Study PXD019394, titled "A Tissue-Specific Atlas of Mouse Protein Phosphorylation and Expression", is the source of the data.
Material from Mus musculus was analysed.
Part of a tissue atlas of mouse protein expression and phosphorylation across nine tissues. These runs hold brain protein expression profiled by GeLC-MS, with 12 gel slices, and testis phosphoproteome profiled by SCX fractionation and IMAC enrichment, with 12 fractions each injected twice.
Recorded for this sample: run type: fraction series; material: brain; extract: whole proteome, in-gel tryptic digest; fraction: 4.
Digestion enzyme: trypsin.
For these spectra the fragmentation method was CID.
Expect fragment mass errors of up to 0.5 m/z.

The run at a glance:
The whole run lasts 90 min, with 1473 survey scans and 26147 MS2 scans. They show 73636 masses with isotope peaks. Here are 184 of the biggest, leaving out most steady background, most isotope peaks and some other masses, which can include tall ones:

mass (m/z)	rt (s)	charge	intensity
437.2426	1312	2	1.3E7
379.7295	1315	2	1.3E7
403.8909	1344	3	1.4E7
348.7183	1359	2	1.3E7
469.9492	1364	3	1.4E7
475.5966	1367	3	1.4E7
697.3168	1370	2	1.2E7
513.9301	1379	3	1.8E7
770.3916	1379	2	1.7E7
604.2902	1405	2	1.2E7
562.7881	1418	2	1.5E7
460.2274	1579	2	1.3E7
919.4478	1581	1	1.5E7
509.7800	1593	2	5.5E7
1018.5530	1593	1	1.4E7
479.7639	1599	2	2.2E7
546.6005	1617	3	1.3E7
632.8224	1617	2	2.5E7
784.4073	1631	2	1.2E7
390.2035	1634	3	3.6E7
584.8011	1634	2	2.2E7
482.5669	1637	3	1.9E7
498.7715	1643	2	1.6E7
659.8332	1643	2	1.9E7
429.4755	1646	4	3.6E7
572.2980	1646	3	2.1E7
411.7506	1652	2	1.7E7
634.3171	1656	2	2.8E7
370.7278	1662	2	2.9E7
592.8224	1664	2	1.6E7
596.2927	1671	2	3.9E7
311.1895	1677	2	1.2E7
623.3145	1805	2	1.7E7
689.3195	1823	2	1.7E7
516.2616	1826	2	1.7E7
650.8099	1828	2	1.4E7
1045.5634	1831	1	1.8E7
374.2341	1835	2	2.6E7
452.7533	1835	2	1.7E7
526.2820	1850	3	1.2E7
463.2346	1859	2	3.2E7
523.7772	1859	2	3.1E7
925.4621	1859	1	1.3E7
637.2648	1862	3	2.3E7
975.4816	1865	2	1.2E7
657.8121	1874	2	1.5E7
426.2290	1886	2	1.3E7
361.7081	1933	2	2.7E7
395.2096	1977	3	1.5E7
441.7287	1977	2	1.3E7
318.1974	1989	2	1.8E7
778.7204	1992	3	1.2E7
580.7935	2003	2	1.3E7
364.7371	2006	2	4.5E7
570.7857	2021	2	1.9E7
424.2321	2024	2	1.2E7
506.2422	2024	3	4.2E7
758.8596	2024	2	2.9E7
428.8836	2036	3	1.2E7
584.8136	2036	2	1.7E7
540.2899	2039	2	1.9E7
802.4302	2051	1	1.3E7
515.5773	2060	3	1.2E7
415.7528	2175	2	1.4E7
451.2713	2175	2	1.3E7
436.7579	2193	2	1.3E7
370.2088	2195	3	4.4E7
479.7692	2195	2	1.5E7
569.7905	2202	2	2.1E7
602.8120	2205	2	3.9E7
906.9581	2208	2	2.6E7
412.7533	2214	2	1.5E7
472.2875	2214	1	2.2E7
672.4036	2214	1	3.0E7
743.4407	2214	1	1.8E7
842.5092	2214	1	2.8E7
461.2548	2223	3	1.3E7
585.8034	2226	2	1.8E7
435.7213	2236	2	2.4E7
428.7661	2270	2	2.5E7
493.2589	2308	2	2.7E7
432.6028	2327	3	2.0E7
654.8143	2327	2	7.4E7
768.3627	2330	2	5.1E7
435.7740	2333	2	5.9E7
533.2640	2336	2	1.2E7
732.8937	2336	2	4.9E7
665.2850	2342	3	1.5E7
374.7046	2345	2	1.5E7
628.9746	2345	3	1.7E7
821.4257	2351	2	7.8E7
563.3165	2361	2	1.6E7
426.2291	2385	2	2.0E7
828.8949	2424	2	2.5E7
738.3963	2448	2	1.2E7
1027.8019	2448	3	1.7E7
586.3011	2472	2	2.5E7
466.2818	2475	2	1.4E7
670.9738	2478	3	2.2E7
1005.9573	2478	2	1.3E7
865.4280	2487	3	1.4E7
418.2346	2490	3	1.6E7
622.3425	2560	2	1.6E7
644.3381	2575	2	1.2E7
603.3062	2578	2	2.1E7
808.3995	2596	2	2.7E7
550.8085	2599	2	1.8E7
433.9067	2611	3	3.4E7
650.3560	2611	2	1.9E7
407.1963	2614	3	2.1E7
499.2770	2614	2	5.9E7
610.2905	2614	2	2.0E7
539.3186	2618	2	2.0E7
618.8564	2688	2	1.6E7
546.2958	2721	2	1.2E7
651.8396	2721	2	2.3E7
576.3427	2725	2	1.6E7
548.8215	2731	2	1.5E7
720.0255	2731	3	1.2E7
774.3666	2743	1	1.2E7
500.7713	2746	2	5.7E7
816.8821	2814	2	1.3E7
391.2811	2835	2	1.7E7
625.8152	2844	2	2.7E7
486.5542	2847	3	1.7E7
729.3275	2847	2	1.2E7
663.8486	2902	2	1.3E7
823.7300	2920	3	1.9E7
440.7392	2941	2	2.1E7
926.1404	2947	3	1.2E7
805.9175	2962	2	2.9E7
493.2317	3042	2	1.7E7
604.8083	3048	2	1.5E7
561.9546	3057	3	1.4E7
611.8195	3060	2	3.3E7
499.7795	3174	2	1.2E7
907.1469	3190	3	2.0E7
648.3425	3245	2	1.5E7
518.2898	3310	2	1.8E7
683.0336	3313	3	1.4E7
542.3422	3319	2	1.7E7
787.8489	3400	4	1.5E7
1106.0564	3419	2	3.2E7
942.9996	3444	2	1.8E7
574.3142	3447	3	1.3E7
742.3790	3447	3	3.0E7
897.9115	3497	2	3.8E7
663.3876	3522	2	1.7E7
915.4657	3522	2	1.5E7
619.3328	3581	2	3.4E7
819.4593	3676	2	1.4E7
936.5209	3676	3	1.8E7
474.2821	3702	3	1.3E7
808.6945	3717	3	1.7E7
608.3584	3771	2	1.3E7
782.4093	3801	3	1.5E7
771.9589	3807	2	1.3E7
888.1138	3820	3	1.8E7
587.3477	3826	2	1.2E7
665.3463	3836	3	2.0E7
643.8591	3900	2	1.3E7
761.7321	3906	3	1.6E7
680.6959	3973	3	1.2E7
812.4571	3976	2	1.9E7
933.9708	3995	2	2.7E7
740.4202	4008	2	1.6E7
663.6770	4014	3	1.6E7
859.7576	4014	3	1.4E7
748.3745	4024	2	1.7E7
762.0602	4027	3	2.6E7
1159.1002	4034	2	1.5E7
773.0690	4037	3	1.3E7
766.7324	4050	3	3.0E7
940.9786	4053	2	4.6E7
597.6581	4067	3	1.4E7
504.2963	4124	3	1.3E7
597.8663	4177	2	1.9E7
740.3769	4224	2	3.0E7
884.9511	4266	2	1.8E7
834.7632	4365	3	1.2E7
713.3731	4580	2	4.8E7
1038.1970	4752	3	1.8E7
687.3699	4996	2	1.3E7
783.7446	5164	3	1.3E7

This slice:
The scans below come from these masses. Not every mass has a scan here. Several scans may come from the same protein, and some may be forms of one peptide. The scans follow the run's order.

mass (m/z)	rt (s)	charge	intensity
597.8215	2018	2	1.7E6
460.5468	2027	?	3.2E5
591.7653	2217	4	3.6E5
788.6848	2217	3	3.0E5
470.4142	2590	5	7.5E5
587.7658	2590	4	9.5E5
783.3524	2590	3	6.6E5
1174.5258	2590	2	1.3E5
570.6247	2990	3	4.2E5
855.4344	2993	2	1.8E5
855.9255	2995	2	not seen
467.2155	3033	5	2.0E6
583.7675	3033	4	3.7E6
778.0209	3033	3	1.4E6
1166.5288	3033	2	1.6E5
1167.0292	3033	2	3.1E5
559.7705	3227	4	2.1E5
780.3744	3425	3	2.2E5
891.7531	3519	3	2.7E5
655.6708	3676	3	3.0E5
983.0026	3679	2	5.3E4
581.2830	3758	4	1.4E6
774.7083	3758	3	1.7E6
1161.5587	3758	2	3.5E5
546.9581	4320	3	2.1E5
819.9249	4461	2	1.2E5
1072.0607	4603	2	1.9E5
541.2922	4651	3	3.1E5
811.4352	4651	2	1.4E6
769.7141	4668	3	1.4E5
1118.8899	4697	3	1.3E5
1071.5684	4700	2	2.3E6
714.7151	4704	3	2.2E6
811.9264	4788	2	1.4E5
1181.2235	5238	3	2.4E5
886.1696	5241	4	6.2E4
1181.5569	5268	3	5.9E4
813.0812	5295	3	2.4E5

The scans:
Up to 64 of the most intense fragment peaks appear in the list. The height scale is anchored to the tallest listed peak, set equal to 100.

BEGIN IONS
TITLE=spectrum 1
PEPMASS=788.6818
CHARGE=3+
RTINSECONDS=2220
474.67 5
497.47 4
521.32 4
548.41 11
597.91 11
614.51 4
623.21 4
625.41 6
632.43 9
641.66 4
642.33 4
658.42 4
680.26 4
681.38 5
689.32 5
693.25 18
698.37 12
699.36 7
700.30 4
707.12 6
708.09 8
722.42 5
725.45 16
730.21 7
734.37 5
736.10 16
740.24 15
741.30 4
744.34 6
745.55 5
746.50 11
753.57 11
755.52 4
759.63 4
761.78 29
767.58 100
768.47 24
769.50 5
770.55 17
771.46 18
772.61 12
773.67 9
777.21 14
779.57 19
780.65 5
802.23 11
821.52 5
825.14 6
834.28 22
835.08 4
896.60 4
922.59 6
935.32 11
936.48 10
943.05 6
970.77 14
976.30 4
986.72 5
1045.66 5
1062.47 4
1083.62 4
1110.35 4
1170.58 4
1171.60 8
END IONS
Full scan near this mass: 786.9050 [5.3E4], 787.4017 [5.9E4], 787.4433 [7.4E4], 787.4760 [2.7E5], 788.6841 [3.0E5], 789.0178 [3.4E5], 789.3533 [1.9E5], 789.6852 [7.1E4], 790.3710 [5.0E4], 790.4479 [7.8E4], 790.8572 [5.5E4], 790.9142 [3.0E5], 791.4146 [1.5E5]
ID: ASEHASDIHM[Oxidation]VSFDYHQM[Oxidation]VK, 0.99
Protein: Synaptojanin-1 (Synj1, Q8CHC4)
Explained peaks: 834.28 y13++, 693.25 y17+++, 736.10 y18+++, 740.24 b19+++, 777.21 y12++, 970.77 y16++, 698.37 b7+, 548.41 b10++, 597.91 b11++, 935.32 y15++, 632.43 b12-H2O++, 922.59 b16++, 821.52 y6+, 658.42 y5+, 521.32 y4+, 1083.62 y8+, 1170.58 y9+, 680.26 b7-H2O+

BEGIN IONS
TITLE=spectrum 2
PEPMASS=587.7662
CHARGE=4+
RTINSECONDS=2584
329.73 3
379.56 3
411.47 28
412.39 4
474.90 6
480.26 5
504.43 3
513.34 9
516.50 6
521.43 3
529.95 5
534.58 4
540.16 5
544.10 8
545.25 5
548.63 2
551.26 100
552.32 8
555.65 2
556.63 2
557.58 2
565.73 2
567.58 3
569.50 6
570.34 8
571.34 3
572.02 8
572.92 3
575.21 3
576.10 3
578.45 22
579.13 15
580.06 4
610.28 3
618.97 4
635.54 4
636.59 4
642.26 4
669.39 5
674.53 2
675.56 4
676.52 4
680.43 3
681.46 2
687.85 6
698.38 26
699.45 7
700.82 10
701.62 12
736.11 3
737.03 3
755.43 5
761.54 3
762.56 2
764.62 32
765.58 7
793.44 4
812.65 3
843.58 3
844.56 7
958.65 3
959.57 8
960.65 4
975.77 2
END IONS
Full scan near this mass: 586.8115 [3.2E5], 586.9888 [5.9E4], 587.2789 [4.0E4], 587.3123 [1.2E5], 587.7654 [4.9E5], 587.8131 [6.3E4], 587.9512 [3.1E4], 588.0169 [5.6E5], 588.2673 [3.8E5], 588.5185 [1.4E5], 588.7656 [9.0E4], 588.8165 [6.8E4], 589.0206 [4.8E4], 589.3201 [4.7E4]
ID: ASEHASDIHMVSFDYHQM[Oxidation]VK, 0.95
Protein: Synaptojanin-1 (Synj1, Q8CHC4)
Explained peaks: 551.26 y13+++, 764.62 b14++, 411.47 y6++, 698.38 b7+, 701.62 b18+++, 700.82 y11++, 513.34 y12+++, 699.45 b7+ 13C

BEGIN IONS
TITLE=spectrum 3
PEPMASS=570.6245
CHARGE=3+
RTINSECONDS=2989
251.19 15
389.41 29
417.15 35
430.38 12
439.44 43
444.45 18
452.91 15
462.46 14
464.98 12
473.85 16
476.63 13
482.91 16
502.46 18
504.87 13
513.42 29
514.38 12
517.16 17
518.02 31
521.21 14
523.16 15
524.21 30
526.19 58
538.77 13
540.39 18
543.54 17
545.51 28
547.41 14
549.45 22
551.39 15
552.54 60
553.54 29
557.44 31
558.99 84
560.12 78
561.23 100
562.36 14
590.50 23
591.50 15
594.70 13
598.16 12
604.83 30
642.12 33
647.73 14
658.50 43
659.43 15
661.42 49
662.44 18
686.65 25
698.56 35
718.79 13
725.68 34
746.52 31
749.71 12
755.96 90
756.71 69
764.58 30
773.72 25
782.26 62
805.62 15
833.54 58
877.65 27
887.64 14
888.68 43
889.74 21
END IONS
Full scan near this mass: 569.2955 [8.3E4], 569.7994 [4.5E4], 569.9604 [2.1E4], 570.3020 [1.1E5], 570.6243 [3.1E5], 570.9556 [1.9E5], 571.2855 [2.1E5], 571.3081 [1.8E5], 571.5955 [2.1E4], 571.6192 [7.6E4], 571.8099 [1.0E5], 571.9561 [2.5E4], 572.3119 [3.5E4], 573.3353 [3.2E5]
ID: TKEYELLSDELNQK, 0.99
Protein: Kinesin-1 heavy chain (Kif5b, Q61768)
Explained peaks: 833.54 y7+, 661.42 b11++, 439.44 b7++, 417.15 y7++, 746.52 y6+, 604.83 b10++, 764.58 b6+, 389.41 y3+, 877.65 b7+, 540.39 b9++, 502.46 y4+, 482.91 b8++, 473.85 y8++ or b8-H2O++, 718.79 b12++

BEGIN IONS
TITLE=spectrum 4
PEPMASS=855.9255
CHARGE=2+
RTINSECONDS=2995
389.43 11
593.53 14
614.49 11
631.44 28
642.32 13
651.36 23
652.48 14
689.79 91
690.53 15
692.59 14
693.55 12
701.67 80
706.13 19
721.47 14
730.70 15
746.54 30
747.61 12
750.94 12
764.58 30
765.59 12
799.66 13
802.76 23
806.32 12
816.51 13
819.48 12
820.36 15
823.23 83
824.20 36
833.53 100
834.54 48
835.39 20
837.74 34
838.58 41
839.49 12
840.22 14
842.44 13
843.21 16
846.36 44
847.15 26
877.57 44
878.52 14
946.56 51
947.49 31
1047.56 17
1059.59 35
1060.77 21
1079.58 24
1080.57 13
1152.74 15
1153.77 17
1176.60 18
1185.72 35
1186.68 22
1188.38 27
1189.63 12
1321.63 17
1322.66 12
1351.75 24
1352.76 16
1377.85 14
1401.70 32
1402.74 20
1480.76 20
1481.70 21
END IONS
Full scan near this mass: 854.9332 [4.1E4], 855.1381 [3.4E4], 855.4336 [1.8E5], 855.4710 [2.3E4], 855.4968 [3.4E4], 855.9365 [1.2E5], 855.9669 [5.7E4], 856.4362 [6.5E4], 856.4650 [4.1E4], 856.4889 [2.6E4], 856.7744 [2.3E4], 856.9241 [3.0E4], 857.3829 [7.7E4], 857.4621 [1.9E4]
ID: TKEYELLSDELNQK selected as M+1, 0.25 / anything else, 0.75
Protein: Kinesin-1 heavy chain (Kif5b, Q61768), if the peptide is right
Explained peaks: 833.53 y7+, 946.56 y8+, 834.54 y7+ 13C, 877.57 b7+, 846.36 prec-H2O++, 1059.59 y9+, 947.49 y8+ 13C, 764.58 b6+, 746.54 b6-H2O+ or y6+, 631.44 y5+, 1351.75 y11+, 1079.58 b9+, 651.36 b5+, 1481.70 y12+ 13C, 1060.77 y9+ 13C, 1480.76 y12+, 1321.63 b11+, 1352.76 y11+ 13C, 878.52 b7+ 13C, 1080.57 b9+ 13C, 1322.66 b11+ 13C, 765.59 b6+ 13C, 389.43 y3+

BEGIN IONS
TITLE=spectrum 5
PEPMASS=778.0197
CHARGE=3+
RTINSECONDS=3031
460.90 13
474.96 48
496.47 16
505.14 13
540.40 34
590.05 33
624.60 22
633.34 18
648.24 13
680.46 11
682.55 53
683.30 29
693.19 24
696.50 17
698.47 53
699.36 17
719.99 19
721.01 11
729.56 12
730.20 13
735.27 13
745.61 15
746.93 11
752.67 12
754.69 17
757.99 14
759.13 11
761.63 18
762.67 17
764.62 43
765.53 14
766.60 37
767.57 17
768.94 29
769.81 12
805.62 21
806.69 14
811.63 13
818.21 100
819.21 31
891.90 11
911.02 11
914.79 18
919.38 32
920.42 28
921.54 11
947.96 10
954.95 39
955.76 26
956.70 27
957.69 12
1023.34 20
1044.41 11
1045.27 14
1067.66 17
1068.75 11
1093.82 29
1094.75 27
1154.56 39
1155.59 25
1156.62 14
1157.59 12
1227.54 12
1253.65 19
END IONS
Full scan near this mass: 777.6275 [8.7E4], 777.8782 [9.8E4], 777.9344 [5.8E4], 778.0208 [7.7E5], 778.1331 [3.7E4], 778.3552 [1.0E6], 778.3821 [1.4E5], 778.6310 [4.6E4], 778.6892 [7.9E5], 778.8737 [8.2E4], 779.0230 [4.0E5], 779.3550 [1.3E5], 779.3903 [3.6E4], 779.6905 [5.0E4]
Against scan 2, this peptide measures about 16.00 Da lighter. The peaks in common include that scan's b7+ and b14++. Moved by the same mass, divided by the ion's charge: scan 2's y11++ to 693.19.
ID: ASEHASDIHMVSFDYHQMVK, 0.99
Protein: Synaptojanin-1 (Synj1, Q8CHC4)
Explained peaks: 818.21 y13++, 682.55 y17+++, 698.47 b7+, 474.96 b9++, 764.62 b14++, 1154.56 y9+, 540.40 b10++, 590.05 b11++, 919.38 y15++, 1093.82 b19++, 1155.59 y9+ 13C, 693.19 y11++, 805.62 y6+, 1023.34 y17++, 1253.65 y10+, 633.34 b12++, 914.79 b16++, 761.63 y12++, 1067.66 y8+, 699.36 b7+ 13C, 496.47 b5+, 811.63 b8+, 1068.75 y8+ 13C, 1044.41 b18++

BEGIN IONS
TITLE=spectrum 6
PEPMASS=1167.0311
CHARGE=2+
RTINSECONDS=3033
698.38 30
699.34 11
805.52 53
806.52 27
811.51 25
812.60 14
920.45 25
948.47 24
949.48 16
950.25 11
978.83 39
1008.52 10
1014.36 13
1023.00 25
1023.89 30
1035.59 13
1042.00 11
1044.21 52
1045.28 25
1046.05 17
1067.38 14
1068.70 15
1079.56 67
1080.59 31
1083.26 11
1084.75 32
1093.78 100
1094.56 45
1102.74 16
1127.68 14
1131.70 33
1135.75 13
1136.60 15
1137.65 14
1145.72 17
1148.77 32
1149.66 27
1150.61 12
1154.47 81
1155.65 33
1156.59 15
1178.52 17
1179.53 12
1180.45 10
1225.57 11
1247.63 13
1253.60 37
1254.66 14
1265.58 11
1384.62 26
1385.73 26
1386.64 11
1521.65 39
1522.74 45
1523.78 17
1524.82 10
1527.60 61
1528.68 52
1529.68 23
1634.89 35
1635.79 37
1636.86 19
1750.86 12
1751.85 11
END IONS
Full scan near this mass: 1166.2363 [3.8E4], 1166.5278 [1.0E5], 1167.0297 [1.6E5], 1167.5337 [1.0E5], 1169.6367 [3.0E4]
ID: ASEHASDIHMVSFDYHQMVK selected as M+1, 0.99
Protein: Synaptojanin-1 (Synj1, Q8CHC4)
Explained peaks: 1154.47 y9+, 1079.56 b10+, 1527.60 b14+, 805.52 y6+, 1528.68 b14+ 13C, 1044.21 b18++, 1522.74 y12+ 13C, 1521.65 y12+, 1253.60 y10+, 1635.79 y13+ 13C, 1634.89 y13+, 1155.65 y9+ 13C, 1080.59 b10+ 13C, 698.38 b7+, 806.52 y6+ 13C, 1384.62 y11+, 1385.73 y11+ 13C, 1023.00 y17++, 811.51 b8+, 920.45 y7+, 948.47 b9+, 1178.52 b11+, 949.48 b9+ 13C, 1136.60 y9-H2O+, 1067.38 y8+, 1254.66 y10+ 13C, 812.60 b8+ 13C, 1247.63 b12-H2O+, 1179.53 b11+ 13C, 699.34 b7+ 13C, 1265.58 b12+

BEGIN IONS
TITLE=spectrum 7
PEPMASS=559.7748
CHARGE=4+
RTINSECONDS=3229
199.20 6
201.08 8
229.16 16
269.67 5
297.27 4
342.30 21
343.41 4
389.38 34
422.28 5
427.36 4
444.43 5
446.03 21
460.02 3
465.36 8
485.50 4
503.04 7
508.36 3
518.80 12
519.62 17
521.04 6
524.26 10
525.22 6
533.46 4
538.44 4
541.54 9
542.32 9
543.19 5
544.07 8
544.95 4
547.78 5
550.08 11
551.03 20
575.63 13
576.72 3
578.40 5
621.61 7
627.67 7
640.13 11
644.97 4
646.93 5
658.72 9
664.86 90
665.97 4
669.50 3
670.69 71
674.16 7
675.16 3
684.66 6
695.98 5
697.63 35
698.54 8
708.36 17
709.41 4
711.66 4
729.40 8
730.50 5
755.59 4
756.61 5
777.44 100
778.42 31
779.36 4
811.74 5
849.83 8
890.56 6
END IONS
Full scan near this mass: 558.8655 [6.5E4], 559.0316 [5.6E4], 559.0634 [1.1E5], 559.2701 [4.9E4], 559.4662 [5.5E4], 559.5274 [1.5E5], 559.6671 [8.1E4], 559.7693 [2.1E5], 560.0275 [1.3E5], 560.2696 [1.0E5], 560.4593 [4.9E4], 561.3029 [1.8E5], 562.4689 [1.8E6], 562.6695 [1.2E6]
ID: LLEEEDLDELN[Deamidated]IRDPEHR, 0.65 / LLEEEDLDELNIR[Deamidated]DPEHR, 0.05 / LLEEEDLDELNIRDPEHR selected as M+1, 0.05 / anything else, 0.25
Protein: SAM and SH3 domain-containing protein 1 (Sash1, P59808), if the peptide is right
Explained peaks for the first candidate: 670.69 y16+++, 697.63 y11++, 708.36 y17+++, 519.62 y8++, 575.63 y9++, 640.13 y10++, 729.40 b6+, 199.20 a2+, 730.50 b6+ 13C

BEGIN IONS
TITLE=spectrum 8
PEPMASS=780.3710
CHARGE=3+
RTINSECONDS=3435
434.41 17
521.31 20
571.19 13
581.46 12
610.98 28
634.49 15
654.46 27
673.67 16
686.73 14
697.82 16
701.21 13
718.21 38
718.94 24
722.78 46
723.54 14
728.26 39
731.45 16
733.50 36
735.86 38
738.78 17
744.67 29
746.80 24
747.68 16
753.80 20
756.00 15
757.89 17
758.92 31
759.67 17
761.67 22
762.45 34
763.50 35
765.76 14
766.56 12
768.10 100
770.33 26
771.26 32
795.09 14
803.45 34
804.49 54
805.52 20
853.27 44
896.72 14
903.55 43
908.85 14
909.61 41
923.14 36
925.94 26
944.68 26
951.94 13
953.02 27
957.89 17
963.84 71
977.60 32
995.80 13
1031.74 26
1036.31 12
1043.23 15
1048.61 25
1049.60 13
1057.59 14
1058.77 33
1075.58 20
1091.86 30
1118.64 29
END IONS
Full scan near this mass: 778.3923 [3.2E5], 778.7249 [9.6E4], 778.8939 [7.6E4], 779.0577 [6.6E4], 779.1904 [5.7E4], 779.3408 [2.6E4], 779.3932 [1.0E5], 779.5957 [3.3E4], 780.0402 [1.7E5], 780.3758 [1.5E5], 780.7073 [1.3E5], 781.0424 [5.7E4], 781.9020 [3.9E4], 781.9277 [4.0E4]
ID: HKEEC[Carbamidomethyl]LM[Oxidation]FESGAVAVLSSAEK selected as M+1, 0.99
Protein: Synaptojanin-1 (Synj1, Q8CHC4)
Explained peaks: 768.10 b13++, 804.49 y8+, 853.27 b15++, 903.55 y9+, 909.61 b16++, 718.21 b12++, 733.50 y7+, 803.45 b14++, 771.26 y15++, 1118.64 y12+, 610.98 b9++, 953.02 b17++, 654.46 b10++, 521.31 y5+, 805.52 y8+ 13C, 434.41 y4+, 697.82 y14++, 634.49 y6+

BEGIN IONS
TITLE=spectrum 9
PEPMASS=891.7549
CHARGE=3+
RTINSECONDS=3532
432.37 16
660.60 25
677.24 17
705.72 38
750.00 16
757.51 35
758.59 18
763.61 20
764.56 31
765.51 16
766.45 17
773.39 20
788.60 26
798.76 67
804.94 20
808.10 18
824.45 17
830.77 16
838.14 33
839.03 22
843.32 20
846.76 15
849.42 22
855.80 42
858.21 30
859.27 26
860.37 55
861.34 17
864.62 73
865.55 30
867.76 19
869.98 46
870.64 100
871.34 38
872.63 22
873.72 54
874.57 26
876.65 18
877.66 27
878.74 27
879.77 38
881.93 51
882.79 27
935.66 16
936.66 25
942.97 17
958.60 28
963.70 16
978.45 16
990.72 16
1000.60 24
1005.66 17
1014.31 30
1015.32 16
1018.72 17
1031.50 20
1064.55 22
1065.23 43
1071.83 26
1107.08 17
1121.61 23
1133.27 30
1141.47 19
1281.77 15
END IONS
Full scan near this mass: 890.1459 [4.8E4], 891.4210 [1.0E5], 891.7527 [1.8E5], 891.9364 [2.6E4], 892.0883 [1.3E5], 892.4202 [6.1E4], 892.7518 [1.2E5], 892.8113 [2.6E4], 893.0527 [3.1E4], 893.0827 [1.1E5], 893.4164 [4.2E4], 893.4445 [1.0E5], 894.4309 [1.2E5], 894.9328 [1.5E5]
ID: M[Oxidation]LFHTTSLC[Carbamidomethyl]FVC[Carbamidomethyl]SHFAAGQSQVK selected as M+1, 0.70 / anything else, 0.30
Protein: Synaptojanin-1 (Synj1, Q8CHC4), if the peptide is right
Explained peaks: 757.51 b12++, 1133.27 y20++, 1014.31 y18++ or b17++, 788.60 y8+, 660.60 y12++, 1064.55 y19++, 804.94 y21+++, 942.97 b15++, 677.24 b11++, 978.45 b16++, 963.70 y17++, 935.66 y9+

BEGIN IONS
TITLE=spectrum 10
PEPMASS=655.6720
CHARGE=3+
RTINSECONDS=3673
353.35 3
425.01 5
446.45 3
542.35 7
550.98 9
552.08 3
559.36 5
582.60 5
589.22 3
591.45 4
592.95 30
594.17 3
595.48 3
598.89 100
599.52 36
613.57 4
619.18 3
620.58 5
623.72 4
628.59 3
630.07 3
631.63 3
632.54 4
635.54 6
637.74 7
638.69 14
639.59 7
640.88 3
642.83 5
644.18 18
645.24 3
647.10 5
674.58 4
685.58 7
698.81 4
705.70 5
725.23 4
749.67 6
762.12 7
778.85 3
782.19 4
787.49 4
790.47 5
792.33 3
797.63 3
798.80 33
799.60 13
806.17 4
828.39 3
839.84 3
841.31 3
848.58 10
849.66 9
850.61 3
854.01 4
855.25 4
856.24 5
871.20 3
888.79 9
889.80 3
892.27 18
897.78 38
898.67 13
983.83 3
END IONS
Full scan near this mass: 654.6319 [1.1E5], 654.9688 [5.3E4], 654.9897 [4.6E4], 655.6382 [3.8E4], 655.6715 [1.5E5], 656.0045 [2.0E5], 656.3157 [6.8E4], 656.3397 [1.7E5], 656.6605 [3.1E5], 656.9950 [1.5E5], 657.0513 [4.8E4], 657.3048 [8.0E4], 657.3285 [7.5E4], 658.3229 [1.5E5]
ID: GNPTPTLHWLYN[Deamidated]GQPLR, 0.90
Protein: NT-3 growth factor receptor (Ntrk3, Q6VNS1)
Explained peaks: 598.89 y15+++, 897.78 y15++, 798.80 y13++, 848.58 y7+, 888.79 y15-H2O++ or y15-NH3++

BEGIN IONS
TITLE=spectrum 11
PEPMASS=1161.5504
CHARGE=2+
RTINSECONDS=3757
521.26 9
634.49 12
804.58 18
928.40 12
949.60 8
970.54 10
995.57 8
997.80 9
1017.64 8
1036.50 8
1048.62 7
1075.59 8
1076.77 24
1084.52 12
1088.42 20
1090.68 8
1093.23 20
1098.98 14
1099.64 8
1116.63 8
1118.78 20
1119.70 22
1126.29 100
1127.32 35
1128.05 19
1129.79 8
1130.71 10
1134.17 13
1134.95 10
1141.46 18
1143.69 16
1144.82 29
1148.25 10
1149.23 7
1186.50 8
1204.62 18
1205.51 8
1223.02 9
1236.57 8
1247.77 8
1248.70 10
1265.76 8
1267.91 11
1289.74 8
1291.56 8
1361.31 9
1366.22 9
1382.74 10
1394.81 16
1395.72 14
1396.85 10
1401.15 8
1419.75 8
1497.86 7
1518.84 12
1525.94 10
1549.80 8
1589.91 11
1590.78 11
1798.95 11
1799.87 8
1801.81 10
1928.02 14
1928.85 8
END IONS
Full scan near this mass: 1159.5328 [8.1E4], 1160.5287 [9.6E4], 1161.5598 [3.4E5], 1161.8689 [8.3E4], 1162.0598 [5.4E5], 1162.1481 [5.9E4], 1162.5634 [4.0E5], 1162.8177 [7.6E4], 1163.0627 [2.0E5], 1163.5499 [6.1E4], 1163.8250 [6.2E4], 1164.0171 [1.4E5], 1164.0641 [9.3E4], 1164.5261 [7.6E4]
ID: HKEEC[Carbamidomethyl]LMFESGAVAVLSSAEK, 0.90
Protein: Synaptojanin-1 (Synj1, Q8CHC4)
Explained peaks: 1118.78 y12+, 1093.23 y20++, 1204.62 b9+, 804.58 y8+, 1394.81 y14+, 1928.02 y18+, 1395.72 y14+ 13C, 928.40 b7+, 1518.84 b13+, 634.49 y6+, 1798.95 y17+, 1590.78 b14+ 13C, 1589.91 b14+, 1525.94 y15+, 521.26 y5+, 1075.59 b8+, 1205.51 b9+ 13C, 1419.75 b12+, 1291.56 b10+, 1247.77 y13+, 1799.87 y17+ 13C, 1928.85 y18+ 13C

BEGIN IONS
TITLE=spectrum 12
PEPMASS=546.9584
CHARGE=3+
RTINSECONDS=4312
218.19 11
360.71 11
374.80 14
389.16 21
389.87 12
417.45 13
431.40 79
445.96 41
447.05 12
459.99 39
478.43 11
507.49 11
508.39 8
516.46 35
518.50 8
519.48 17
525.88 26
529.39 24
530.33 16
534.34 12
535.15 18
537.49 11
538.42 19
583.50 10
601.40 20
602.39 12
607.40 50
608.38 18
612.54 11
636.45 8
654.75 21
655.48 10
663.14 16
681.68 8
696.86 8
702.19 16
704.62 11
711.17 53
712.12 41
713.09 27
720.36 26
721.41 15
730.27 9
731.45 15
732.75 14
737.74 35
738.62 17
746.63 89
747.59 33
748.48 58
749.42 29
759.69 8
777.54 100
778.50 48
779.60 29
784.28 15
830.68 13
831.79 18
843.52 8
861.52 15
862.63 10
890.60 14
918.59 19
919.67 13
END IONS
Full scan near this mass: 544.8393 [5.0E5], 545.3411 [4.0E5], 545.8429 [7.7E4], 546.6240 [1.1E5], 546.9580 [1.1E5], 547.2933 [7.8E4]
ID: TNSVQAFLGLEM[Oxidation]LAK selected as M+1, 0.99
Protein: Synaptojanin-1 (Synj1, Q8CHC4)
Explained peaks: 777.54 y7+, 746.63 b14++, 431.40 b8++, 748.48 b7+, 711.17 b13++, 607.40 y5+, 778.50 y7+ 13C, 445.96 y8++, 459.99 b9++, 737.74 b14-H2O++, 516.46 b10++, 749.42 b7+ 13C, 601.40 b6+, 918.59 b9+, 608.38 y5+ 13C, 519.48 y9++, 861.52 b8+, 890.60 y8+, 374.80 b7++, 919.67 b9+ 13C, 218.19 y2+, 507.49 b10-H2O++, 478.43 y4+, 862.63 b8+ 13C, 843.52 b8-H2O+

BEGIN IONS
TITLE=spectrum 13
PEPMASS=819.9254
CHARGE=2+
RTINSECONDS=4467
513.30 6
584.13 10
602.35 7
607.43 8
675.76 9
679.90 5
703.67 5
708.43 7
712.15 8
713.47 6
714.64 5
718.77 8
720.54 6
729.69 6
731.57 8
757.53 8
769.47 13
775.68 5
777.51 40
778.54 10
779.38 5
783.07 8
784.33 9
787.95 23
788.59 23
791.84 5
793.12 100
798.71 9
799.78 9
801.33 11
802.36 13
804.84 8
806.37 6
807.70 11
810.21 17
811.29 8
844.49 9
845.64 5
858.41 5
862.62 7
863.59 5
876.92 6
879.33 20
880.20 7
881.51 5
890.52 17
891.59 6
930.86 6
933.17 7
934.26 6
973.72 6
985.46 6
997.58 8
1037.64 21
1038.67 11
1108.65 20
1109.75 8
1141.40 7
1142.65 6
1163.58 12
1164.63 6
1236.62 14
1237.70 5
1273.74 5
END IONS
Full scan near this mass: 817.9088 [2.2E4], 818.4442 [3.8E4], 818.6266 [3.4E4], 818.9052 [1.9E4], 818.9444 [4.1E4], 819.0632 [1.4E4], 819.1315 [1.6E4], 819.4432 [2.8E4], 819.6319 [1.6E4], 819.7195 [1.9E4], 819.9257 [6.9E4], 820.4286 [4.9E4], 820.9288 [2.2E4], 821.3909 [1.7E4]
ID: TN[Deamidated]SVQAFLGLEM[Oxidation]LAK, 0.75 / TNSVQ[Deamidated]AFLGLEM[Oxidation]LAK, 0.20
The peaks do not settle the modification site.
Protein: Synaptojanin-1 (Synj1, Q8CHC4)
Explained peaks for the first candidate: 777.51 y7+, 1037.64 y9+, 1108.65 y10+, 890.52 y8+, 1236.62 y11+, 769.47 y14++, 1038.67 y9+ 13C, 778.54 y7+ 13C, 844.49 b8-H2O+, 1109.75 y10+ 13C, 607.43 y5+, 602.35 b6+, 891.59 y8+ 13C, 513.30 b5-H2O+, 720.54 y6+, 845.64 b8-H2O+ 13C, 1237.70 y11+ 13C

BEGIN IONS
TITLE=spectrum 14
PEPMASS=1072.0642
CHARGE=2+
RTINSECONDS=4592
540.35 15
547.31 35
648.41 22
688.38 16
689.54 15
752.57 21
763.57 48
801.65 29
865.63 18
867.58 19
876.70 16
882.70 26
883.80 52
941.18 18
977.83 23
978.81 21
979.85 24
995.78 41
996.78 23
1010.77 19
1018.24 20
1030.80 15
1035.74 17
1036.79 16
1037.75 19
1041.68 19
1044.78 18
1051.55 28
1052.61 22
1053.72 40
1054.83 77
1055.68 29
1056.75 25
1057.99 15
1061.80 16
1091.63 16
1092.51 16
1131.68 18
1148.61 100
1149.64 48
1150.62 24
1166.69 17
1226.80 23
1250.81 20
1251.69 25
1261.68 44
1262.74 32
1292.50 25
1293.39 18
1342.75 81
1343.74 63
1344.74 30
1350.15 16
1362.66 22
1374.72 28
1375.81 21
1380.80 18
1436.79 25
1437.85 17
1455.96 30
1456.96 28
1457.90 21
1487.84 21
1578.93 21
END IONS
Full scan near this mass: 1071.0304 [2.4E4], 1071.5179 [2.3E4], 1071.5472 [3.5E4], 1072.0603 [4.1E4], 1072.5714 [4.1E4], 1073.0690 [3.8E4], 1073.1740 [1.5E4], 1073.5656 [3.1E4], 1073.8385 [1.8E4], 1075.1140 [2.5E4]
ID: QEAIDVLLLGNTLN[Deamidated]SDLADK, 0.85 / anything else, 0.15
Protein: Synaptojanin-1 (Synj1, Q8CHC4)
Explained peaks: 1148.61 y11+, 1149.64 y11+ 13C, 763.57 y7+, 1261.68 y12+, 995.78 b9+, 1262.74 y12+ 13C, 1374.72 y13+, 882.70 b8+, 996.78 b9+ 13C, 977.83 b9-H2O+ or y9+, 648.41 y6+, 1487.84 y14+, 752.57 b7-NH3+, 1375.81 y13+ 13C, 1250.81 b12-NH3+, 1131.68 y11-NH3+, 865.63 b8-NH3+, 1380.80 b13+, 1166.69 b11+, 1035.74 b10-NH3+, 876.70 y8+, 1091.63 y10+, 540.35 b5-NH3+

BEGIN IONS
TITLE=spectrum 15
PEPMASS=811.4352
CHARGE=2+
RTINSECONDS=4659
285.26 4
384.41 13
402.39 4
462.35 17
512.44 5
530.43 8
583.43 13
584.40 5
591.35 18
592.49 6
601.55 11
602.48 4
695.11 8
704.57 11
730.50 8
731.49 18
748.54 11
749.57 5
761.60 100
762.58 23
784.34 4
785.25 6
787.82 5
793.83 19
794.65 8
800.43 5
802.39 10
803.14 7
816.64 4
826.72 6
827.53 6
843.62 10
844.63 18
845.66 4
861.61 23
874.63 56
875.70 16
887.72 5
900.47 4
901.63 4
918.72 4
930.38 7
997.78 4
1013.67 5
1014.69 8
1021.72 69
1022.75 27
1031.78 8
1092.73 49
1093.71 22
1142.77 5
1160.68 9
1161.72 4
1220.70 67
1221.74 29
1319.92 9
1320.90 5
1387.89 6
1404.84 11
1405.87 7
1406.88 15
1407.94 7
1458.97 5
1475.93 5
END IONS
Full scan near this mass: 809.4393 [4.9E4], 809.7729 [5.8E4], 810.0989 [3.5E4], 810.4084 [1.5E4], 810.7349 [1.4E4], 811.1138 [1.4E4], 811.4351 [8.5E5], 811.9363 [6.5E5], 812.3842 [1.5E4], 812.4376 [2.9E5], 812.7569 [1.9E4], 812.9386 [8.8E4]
ID: TNSVQAFLGLEMLAK, 0.99
Protein: Synaptojanin-1 (Synj1, Q8CHC4)
Explained peaks: 761.60 y7+, 1021.72 y9+, 1220.70 y11+, 874.63 y8+, 1092.73 y10+, 1221.74 y11+ 13C, 1022.75 y9+ 13C, 762.58 y7+ 13C, 861.61 b8+, 1093.71 y10+ 13C, 844.63 b8-NH3+, 731.49 b7-NH3+, 591.35 y5+, 462.35 y4+, 875.70 y8+ 13C, 1406.88 y13+, 583.43 b6-H2O+, 384.41 b4-H2O+, 704.57 y6+, 748.54 b7+, 601.55 b6+, 1404.84 b13+, 802.39 prec-H2O++, 843.62 b8-H2O+, 1160.68 b11+, 1319.92 y12+, 730.50 b7-H2O+, 1031.78 b10+, 530.43 b5+, 1014.69 b10-NH3+, 1405.87 b13+ 13C, 1407.94 y13+ 13C, 592.49 y5+ 13C, 1387.89 b13-NH3+, 1475.93 b14+, 1142.77 b11-H2O+, 512.44 b5-H2O+, 1320.90 y12+ 13C, 1013.67 b10-H2O+, 1458.97 b14-NH3+, 749.57 b7+ 13C, 918.72 b9+, 901.63 b9-NH3+, 285.26 b3-H2O+, 402.39 b4+, 602.48 b6+ 13C, 845.66 b8-NH3+ 13C, 1161.72 b11+ 13C

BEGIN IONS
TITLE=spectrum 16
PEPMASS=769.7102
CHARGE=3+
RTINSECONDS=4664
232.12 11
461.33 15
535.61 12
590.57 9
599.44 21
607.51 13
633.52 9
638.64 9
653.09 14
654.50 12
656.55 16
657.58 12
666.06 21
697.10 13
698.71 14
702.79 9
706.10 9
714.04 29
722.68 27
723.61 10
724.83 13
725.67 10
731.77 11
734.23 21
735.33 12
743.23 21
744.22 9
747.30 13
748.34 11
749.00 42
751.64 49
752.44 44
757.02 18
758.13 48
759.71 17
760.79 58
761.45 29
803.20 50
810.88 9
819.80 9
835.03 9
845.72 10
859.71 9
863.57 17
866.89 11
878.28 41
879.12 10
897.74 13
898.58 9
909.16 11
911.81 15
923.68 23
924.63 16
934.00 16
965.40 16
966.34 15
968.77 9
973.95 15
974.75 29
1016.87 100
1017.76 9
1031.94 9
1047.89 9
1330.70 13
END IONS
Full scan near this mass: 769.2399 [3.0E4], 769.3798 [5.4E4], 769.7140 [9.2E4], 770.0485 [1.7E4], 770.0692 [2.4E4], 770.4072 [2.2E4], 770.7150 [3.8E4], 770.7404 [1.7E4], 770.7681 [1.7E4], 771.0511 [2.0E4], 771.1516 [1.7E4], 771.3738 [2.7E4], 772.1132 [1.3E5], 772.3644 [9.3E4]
ID: QPWFQLSNTEVIEC[Carbamidomethyl]ITQGR selected as M+1, 0.75 / QPWFQLSN[Deamidated]TEVIEC[Carbamidomethyl]ITQGR, 0.05 / anything else, 0.20
The extra dalton could be deamidation or an isotope peak.
Protein: NT-3 growth factor receptor (Ntrk3, Q6VNS1), if the peptide is right
Explained peaks for the first candidate: 722.68 b12++, 923.68 b15++, 734.23 y6+, 666.06 b11++, 863.57 y7+, 973.95 b16++, 461.33 y4+, 1330.70 b11+, 607.51 b10-H2O++, 735.33 y6+ 13C, 232.12 y2+, 866.89 b14++, 810.88 y14++

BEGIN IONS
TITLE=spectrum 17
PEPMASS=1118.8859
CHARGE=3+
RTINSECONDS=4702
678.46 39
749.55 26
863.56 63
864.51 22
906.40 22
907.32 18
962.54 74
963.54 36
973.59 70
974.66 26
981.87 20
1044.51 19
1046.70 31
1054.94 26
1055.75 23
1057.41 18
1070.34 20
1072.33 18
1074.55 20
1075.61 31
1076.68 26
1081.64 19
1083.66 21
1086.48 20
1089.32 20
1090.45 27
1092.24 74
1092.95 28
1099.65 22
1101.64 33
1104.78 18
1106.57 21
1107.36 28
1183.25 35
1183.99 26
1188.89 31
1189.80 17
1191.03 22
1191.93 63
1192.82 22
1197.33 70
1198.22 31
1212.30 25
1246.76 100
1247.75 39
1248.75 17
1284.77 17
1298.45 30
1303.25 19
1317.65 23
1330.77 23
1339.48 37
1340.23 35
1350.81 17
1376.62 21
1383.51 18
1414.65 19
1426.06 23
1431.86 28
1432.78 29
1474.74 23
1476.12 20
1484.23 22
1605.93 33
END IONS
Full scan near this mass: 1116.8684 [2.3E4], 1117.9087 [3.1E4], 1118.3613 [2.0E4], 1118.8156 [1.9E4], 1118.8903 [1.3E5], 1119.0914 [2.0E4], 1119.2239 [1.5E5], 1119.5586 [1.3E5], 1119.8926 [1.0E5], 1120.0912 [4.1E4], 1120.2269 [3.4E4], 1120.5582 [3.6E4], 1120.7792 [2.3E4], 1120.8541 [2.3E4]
ID: SKPTDIFAIGFEEM[Oxidation]VELNAGNIVNASTTNQK, 0.90
Protein: Synaptojanin-1 (Synj1, Q8CHC4)
Explained peaks: 1246.76 y12+, 962.54 y9+, 1197.33 b22++, 973.59 b9+, 1191.93 y22++, 863.56 y8+, 678.46 y6+, 1247.75 y12+ 13C, 1339.48 b25++, 963.54 y9+ 13C, 1075.61 y10+, 1431.86 y14+, 974.66 b9+ 13C, 1076.68 y10+ 13C, 749.55 y7+, 1317.65 y13+, 864.51 y8+ 13C, 1083.66 b20++

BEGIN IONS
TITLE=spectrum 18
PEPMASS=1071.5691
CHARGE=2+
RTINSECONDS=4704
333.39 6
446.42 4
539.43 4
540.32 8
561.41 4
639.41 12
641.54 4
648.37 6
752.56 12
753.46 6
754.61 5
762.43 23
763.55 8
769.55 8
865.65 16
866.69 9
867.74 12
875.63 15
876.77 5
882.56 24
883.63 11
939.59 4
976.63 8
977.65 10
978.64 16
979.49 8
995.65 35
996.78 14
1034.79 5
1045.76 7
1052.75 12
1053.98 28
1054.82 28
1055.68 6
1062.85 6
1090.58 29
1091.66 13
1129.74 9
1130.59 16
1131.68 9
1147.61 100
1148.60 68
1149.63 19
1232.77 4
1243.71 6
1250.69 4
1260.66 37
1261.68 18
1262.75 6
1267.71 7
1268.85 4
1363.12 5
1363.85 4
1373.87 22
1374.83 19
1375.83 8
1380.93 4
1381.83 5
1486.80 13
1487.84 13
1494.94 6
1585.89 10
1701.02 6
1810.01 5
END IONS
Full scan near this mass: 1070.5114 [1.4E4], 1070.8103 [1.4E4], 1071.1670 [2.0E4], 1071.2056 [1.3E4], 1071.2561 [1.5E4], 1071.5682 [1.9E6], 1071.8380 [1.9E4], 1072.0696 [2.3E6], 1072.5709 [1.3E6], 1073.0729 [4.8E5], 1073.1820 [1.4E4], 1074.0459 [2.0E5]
Relative to scan 14, this peptide measures about 0.99 Da lighter. The peaks in common include that scan's b8+, b9+, b13+ and y6+.
ID: QEAIDVLLLGNTLNSDLADK, 0.99
Protein: Synaptojanin-1 (Synj1, Q8CHC4)
Explained peaks: 1147.61 y11+, 1148.60 y11+ 13C, 1260.66 y12+, 995.65 b9+, 1090.58 y10+, 882.56 b8+, 762.43 y7+, 1373.87 y13+, 1374.83 y13+ 13C, 1261.68 y12+ 13C, 978.64 b9-NH3+, 865.65 b8-NH3+, 1130.59 y11-NH3+, 875.63 y8+, 996.78 b9+ 13C, 1091.66 y10+ 13C, 1486.80 y14+, 1487.84 y14+ 13C, 639.41 b6-NH3+, 752.56 b7-NH3+, 1052.75 b10+, 883.63 b8+ 13C, 977.65 b9-H2O+, 1585.89 y15+, 866.69 b8-NH3+ 13C, 1131.68 y11-NH3+ 13C, 976.63 y9+, 540.32 b5-NH3+, 979.49 b9-NH3+ 13C, 769.55 b7+, 763.55 y7+ 13C, 1267.71 b12+, 1701.02 y16+, 753.46 b7-NH3+ 13C, 648.37 y6+, 1494.94 b14+, 333.39 y3+, 1243.71 y12-NH3+, 1062.85 prec-H2O++, 876.77 y8+ 13C, 1810.01 b17+, 1034.79 b10-H2O+, 539.43 b5-H2O+, 1363.85 b13-NH3+, 1268.85 b12+ 13C, 1380.93 b13+, 1250.69 b12-NH3+, 446.42 y4+, 561.41 y5+

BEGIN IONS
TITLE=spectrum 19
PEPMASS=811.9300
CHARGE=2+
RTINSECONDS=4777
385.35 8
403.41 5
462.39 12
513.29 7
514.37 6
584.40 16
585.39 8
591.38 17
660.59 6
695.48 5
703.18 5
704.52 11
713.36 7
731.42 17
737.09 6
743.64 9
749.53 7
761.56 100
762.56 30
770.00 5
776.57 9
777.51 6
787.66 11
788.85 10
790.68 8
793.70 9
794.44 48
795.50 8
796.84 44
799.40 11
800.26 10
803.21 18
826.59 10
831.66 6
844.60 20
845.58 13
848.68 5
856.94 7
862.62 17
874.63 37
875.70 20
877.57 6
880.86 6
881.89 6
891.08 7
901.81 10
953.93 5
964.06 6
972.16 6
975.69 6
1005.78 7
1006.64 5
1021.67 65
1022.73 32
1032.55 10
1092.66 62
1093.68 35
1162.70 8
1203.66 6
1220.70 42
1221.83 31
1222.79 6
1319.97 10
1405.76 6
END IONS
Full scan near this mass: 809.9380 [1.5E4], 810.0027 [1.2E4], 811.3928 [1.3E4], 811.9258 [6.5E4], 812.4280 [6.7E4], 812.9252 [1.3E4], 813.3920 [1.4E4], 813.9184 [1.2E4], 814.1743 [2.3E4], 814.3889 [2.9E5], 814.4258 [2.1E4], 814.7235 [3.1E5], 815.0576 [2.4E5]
Compared with scan 15, the neutral mass is about 0.99 Da heavier. Recurring here: that scan's y5+, y6+, y7+, y8+, y9+, y10+, y11+ and y12+.
ID: TN[Deamidated]SVQAFLGLEMLAK, 0.95
Protein: Synaptojanin-1 (Synj1, Q8CHC4)
Explained peaks: 761.56 y7+, 1021.67 y9+, 1092.66 y10+, 1220.70 y11+, 874.63 y8+, 1093.68 y10+ 13C, 1022.73 y9+ 13C, 1221.83 y11+ 13C, 762.56 y7+ 13C, 875.70 y8+ 13C, 844.60 b8-H2O+, 803.21 prec-H2O++, 862.62 b8+, 591.38 y5+, 731.42 b7-H2O+, 584.40 b6-H2O+, 845.58 b8-H2O+ 13C, 462.39 y4+, 704.52 y6+, 1032.55 b10+, 1319.97 y12+, 385.35 b4-H2O+, 749.53 b7+, 513.29 b5-H2O+, 1203.66 y11-NH3+, 1405.76 b13+, 660.59 y12++, 403.41 b4+

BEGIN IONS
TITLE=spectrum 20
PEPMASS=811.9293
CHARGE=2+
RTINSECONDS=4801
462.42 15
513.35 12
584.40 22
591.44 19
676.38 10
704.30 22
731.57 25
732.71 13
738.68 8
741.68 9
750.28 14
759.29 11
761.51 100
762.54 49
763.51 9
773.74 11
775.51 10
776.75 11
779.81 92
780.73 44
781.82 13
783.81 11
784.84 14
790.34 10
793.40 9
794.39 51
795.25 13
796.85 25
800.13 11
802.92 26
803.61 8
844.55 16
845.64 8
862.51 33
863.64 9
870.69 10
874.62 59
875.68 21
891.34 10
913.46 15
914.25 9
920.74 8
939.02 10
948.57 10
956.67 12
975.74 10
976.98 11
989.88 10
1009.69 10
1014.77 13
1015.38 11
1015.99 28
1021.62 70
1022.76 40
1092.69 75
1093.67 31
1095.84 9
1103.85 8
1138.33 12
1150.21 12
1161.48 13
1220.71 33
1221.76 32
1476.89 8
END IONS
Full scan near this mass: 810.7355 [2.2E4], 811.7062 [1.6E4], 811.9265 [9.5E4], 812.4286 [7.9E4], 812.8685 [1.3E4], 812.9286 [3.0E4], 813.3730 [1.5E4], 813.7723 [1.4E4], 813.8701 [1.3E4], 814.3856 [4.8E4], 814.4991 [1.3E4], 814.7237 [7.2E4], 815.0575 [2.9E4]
Same precursor as scan 19 and at about the same time. Recurring here: that scan's b8+, y4+, y5+, y7+, y8+, y9+, y10+ and y11+.
ID: TN[Deamidated]SVQAFLGLEMLAK, 0.70 / TNSVQ[Deamidated]AFLGLEMLAK, 0.25
The peaks do not settle the modification site.
Protein: Synaptojanin-1 (Synj1, Q8CHC4)
Explained peaks for the first candidate: 761.51 y7+, 1092.69 y10+, 1021.62 y9+, 874.62 y8+, 762.54 y7+ 13C, 1022.76 y9+ 13C, 862.51 b8+, 1220.71 y11+, 1093.67 y10+ 13C, 802.92 prec-H2O++, 584.40 b6-H2O+, 875.68 y8+ 13C, 591.44 y5+, 844.55 b8-H2O+, 462.42 y4+, 513.35 b5-H2O+, 863.64 b8+ 13C, 845.64 b8-H2O+ 13C, 1476.89 b14+

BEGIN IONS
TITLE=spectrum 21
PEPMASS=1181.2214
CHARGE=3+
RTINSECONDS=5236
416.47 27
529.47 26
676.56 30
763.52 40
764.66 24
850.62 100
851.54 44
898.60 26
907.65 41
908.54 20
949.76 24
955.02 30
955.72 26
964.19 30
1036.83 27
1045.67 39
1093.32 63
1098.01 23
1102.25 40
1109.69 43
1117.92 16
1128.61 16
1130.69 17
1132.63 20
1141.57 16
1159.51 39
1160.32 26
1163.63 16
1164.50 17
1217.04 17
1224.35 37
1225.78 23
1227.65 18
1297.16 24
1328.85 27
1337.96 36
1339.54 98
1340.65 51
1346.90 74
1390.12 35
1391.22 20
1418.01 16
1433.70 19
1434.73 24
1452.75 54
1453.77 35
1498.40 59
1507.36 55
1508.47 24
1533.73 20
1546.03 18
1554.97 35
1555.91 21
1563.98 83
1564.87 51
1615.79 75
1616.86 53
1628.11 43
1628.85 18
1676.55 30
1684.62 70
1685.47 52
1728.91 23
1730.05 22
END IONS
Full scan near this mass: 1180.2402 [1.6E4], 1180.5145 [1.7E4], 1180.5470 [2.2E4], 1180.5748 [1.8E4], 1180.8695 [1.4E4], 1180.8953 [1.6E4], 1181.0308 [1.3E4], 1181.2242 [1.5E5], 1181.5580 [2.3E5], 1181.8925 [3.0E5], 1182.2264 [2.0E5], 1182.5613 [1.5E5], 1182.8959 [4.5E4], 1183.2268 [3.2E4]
ID: GTNDDGHVANFVETEQVIYLDDC[Carbamidomethyl]VSSFIQIR, 0.99
Protein: Synaptojanin-1 (Synj1, Q8CHC4)
Explained peaks: 850.62 y7+, 1339.54 y11+, 1563.98 b28++, 1615.79 y13+, 1346.90 b24++, 1684.62 b30++, 1093.32 b20-H2O++ or y18++, 1498.40 b27-H2O++, 1507.36 b27++, 1452.75 y12+, 1616.86 y13+ 13C, 1340.65 y11+ 13C, 851.54 y7+ 13C, 1109.69 y9+, 1628.11 b29++, 907.65 b17++, 1102.25 b20++, 763.52 y6+, 1159.51 b21++, 1045.67 b19++, 1224.35 y10+, 1337.96 y22++ or b24-H2O++, 1390.12 b25++, 1554.97 b28-H2O++, 1453.77 y12+ 13C, 955.02 b18-H2O++, 676.56 y5+, 964.19 b18++, 416.47 y3+, 529.47 y4+, 898.60 b17-H2O++, 1297.16 b23++, 764.66 y6+ 13C, 949.76 y8+, 1434.73 y12-H2O+, 1728.91 y14+, 1730.05 y14+ 13C, 1433.70 b26++, 1227.65 b12+, 1217.04 b22++, 1128.61 b11+ or y29+++

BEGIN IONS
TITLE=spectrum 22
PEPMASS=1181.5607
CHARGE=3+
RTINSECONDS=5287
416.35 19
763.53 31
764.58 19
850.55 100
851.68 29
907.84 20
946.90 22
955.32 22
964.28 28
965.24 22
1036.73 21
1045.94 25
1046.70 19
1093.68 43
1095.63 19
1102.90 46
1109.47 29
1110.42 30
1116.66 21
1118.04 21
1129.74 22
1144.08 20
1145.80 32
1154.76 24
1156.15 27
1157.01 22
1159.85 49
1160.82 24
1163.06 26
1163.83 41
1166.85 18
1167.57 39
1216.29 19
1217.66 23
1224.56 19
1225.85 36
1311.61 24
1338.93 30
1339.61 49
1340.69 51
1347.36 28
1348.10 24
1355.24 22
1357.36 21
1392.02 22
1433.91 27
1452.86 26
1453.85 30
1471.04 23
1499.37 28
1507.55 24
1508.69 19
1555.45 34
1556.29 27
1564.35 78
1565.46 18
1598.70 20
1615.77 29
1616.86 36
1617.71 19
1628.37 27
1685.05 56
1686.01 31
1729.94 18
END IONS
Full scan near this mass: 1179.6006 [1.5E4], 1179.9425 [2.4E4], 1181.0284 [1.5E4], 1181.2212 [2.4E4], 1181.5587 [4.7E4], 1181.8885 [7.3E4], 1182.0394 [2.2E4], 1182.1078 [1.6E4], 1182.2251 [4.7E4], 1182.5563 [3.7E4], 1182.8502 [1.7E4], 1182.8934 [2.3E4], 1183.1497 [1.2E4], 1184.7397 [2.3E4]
ID: GTNDDGHVAN[Deamidated]FVETEQVIYLDDC[Carbamidomethyl]VSSFIQIR, 0.45 / GTN[Deamidated]DDGHVANFVETEQVIYLDDC[Carbamidomethyl]VSSFIQIR, 0.40 / anything else, 0.15
The peaks do not settle the modification site.
Protein: Synaptojanin-1 (Synj1, Q8CHC4)
Explained peaks for the first candidate: 850.55 y7+, 1564.35 b28++, 1685.05 b30++, 1159.85 b21++, 1339.61 y11+, 1102.90 b20++, 1093.68 y18++, 1616.86 y13+ 13C, 1555.45 b28-H2O++, 763.53 y6+, 1338.93 y22++, 851.68 y7+ 13C, 1109.47 y9+, 1615.77 y13+, 964.28 b10-H2O+ or b18++, 1347.36 b24++, 1628.37 b29++, 1452.86 y12+, 1045.94 b19++, 1507.55 b27++, 1217.66 b22++, 1357.36 b13+, 907.84 b17++, 1598.70 y13-NH3+, 416.35 y3+, 1224.56 y10+, 764.58 y6+ 13C

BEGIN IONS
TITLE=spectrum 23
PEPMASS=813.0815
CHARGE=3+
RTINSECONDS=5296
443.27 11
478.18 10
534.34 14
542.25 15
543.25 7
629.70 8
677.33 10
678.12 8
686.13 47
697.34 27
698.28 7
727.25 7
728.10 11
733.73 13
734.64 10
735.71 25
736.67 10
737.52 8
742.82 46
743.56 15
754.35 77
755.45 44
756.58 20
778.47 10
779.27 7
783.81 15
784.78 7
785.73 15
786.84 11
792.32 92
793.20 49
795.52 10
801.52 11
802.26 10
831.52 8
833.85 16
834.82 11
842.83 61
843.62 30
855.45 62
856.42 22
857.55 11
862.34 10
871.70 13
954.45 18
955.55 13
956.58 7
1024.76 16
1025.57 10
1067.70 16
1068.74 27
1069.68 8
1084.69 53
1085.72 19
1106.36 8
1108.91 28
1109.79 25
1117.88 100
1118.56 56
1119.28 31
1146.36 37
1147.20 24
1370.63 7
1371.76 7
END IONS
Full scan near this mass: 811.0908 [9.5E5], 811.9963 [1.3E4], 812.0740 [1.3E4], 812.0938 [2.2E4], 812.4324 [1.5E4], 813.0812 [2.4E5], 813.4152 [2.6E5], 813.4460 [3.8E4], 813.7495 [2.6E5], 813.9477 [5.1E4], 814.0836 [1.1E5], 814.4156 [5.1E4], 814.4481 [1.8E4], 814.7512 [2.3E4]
ID: LNLGDTMLHYLVLVTGC[Carbamidomethyl]M[Oxidation]SVGK, 0.90
Protein: Synaptojanin-1 (Synj1, Q8CHC4)
Explained peaks: 1117.88 b20++, 792.32 b14++, 754.35 y7+, 855.45 y8+, 842.83 b15++, 686.13 b12++, 742.82 b13++, 755.45 y7+ 13C, 1146.36 b21++, 697.34 y6+, 856.42 y8+ 13C, 954.45 y9+, 1024.76 b18++, 1067.70 y10+, 534.34 y10++, 955.55 y9+ 13C, 1370.63 b12+, 1371.76 b12+ 13C, 727.25 b7-H2O+, 698.28 y6+ 13C

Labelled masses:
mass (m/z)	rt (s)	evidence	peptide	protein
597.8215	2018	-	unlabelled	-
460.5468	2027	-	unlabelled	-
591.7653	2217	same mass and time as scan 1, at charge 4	ASEHASDIHM[Oxidation]VSFDYHQM[Oxidation]VK	Synj1
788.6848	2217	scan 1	ASEHASDIHM[Oxidation]VSFDYHQM[Oxidation]VK	Synj1
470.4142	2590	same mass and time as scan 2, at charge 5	ASEHASDIHMVSFDYHQM[Oxidation]VK	Synj1
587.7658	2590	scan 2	ASEHASDIHMVSFDYHQM[Oxidation]VK	Synj1
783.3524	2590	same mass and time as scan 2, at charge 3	ASEHASDIHMVSFDYHQM[Oxidation]VK	Synj1
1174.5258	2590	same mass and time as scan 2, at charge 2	ASEHASDIHMVSFDYHQM[Oxidation]VK	Synj1
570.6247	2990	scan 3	TKEYELLSDELNQK	Kif5b
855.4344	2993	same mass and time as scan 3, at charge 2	TKEYELLSDELNQK	Kif5b
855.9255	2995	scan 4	TKEYELLSDELNQK selected as M+1 (only a guess)	Kif5b, if the peptide is right
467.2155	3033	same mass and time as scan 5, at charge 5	ASEHASDIHMVSFDYHQMVK	Synj1
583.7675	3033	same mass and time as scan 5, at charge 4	ASEHASDIHMVSFDYHQMVK	Synj1
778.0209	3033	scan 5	ASEHASDIHMVSFDYHQMVK	Synj1
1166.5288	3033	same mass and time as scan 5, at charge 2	ASEHASDIHMVSFDYHQMVK	Synj1
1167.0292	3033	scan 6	ASEHASDIHMVSFDYHQMVK selected as M+1	Synj1
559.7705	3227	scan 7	LLEEEDLDELN[Deamidated]IRDPEHR (uncertain)	Sash1, if the peptide is right
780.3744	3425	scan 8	HKEEC[Carbamidomethyl]LM[Oxidation]FESGAVAVLSSAEK selected as M+1	Synj1
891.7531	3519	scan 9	M[Oxidation]LFHTTSLC[Carbamidomethyl]FVC[Carbamidomethyl]SHFAAGQSQVK selected as M+1 (uncertain)	Synj1, if the peptide is right
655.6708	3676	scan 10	GNPTPTLHWLYN[Deamidated]GQPLR	Ntrk3
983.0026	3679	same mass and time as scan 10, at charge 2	GNPTPTLHWLYN[Deamidated]GQPLR	Ntrk3
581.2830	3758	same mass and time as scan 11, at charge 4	HKEEC[Carbamidomethyl]LMFESGAVAVLSSAEK	Synj1
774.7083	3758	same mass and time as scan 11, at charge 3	HKEEC[Carbamidomethyl]LMFESGAVAVLSSAEK	Synj1
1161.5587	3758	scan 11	HKEEC[Carbamidomethyl]LMFESGAVAVLSSAEK	Synj1
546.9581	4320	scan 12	TNSVQAFLGLEM[Oxidation]LAK selected as M+1	Synj1
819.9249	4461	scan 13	TN[Deamidated]SVQAFLGLEM[Oxidation]LAK (site uncertain)	Synj1
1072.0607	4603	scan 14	QEAIDVLLLGNTLN[Deamidated]SDLADK	Synj1
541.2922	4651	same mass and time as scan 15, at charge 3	TNSVQAFLGLEMLAK	Synj1
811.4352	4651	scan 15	TNSVQAFLGLEMLAK	Synj1
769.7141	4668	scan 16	QPWFQLSNTEVIEC[Carbamidomethyl]ITQGR selected as M+1 (uncertain)	Ntrk3, if the peptide is right
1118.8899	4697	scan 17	SKPTDIFAIGFEEM[Oxidation]VELNAGNIVNASTTNQK	Synj1
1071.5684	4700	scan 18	QEAIDVLLLGNTLNSDLADK	Synj1
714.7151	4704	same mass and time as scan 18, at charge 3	QEAIDVLLLGNTLNSDLADK	Synj1
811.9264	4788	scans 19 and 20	TN[Deamidated]SVQAFLGLEMLAK	Synj1
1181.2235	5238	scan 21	GTNDDGHVANFVETEQVIYLDDC[Carbamidomethyl]VSSFIQIR	Synj1
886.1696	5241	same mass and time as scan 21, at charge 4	GTNDDGHVANFVETEQVIYLDDC[Carbamidomethyl]VSSFIQIR	Synj1
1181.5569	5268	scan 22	GTNDDGHVAN[Deamidated]FVETEQVIYLDDC[Carbamidomethyl]VSSFIQIR (site uncertain)	Synj1
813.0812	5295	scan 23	LNLGDTMLHYLVLVTGC[Carbamidomethyl]M[Oxidation]SVGK	Synj1

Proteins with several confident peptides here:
- Scans 1, 2, 5, 6, 8, 11, 12, 13, 14, 15, 17, 18, 19, 20, 21, 22 and 23: 7 peptides of Synaptojanin-1 (Synj1, Q8CHC4). These scans cover residues 26-46, 68-89, 220-250, 321-340, 390-404, 473-492 and 579-609 of its 1574 residues. Scan 9 may belong here too.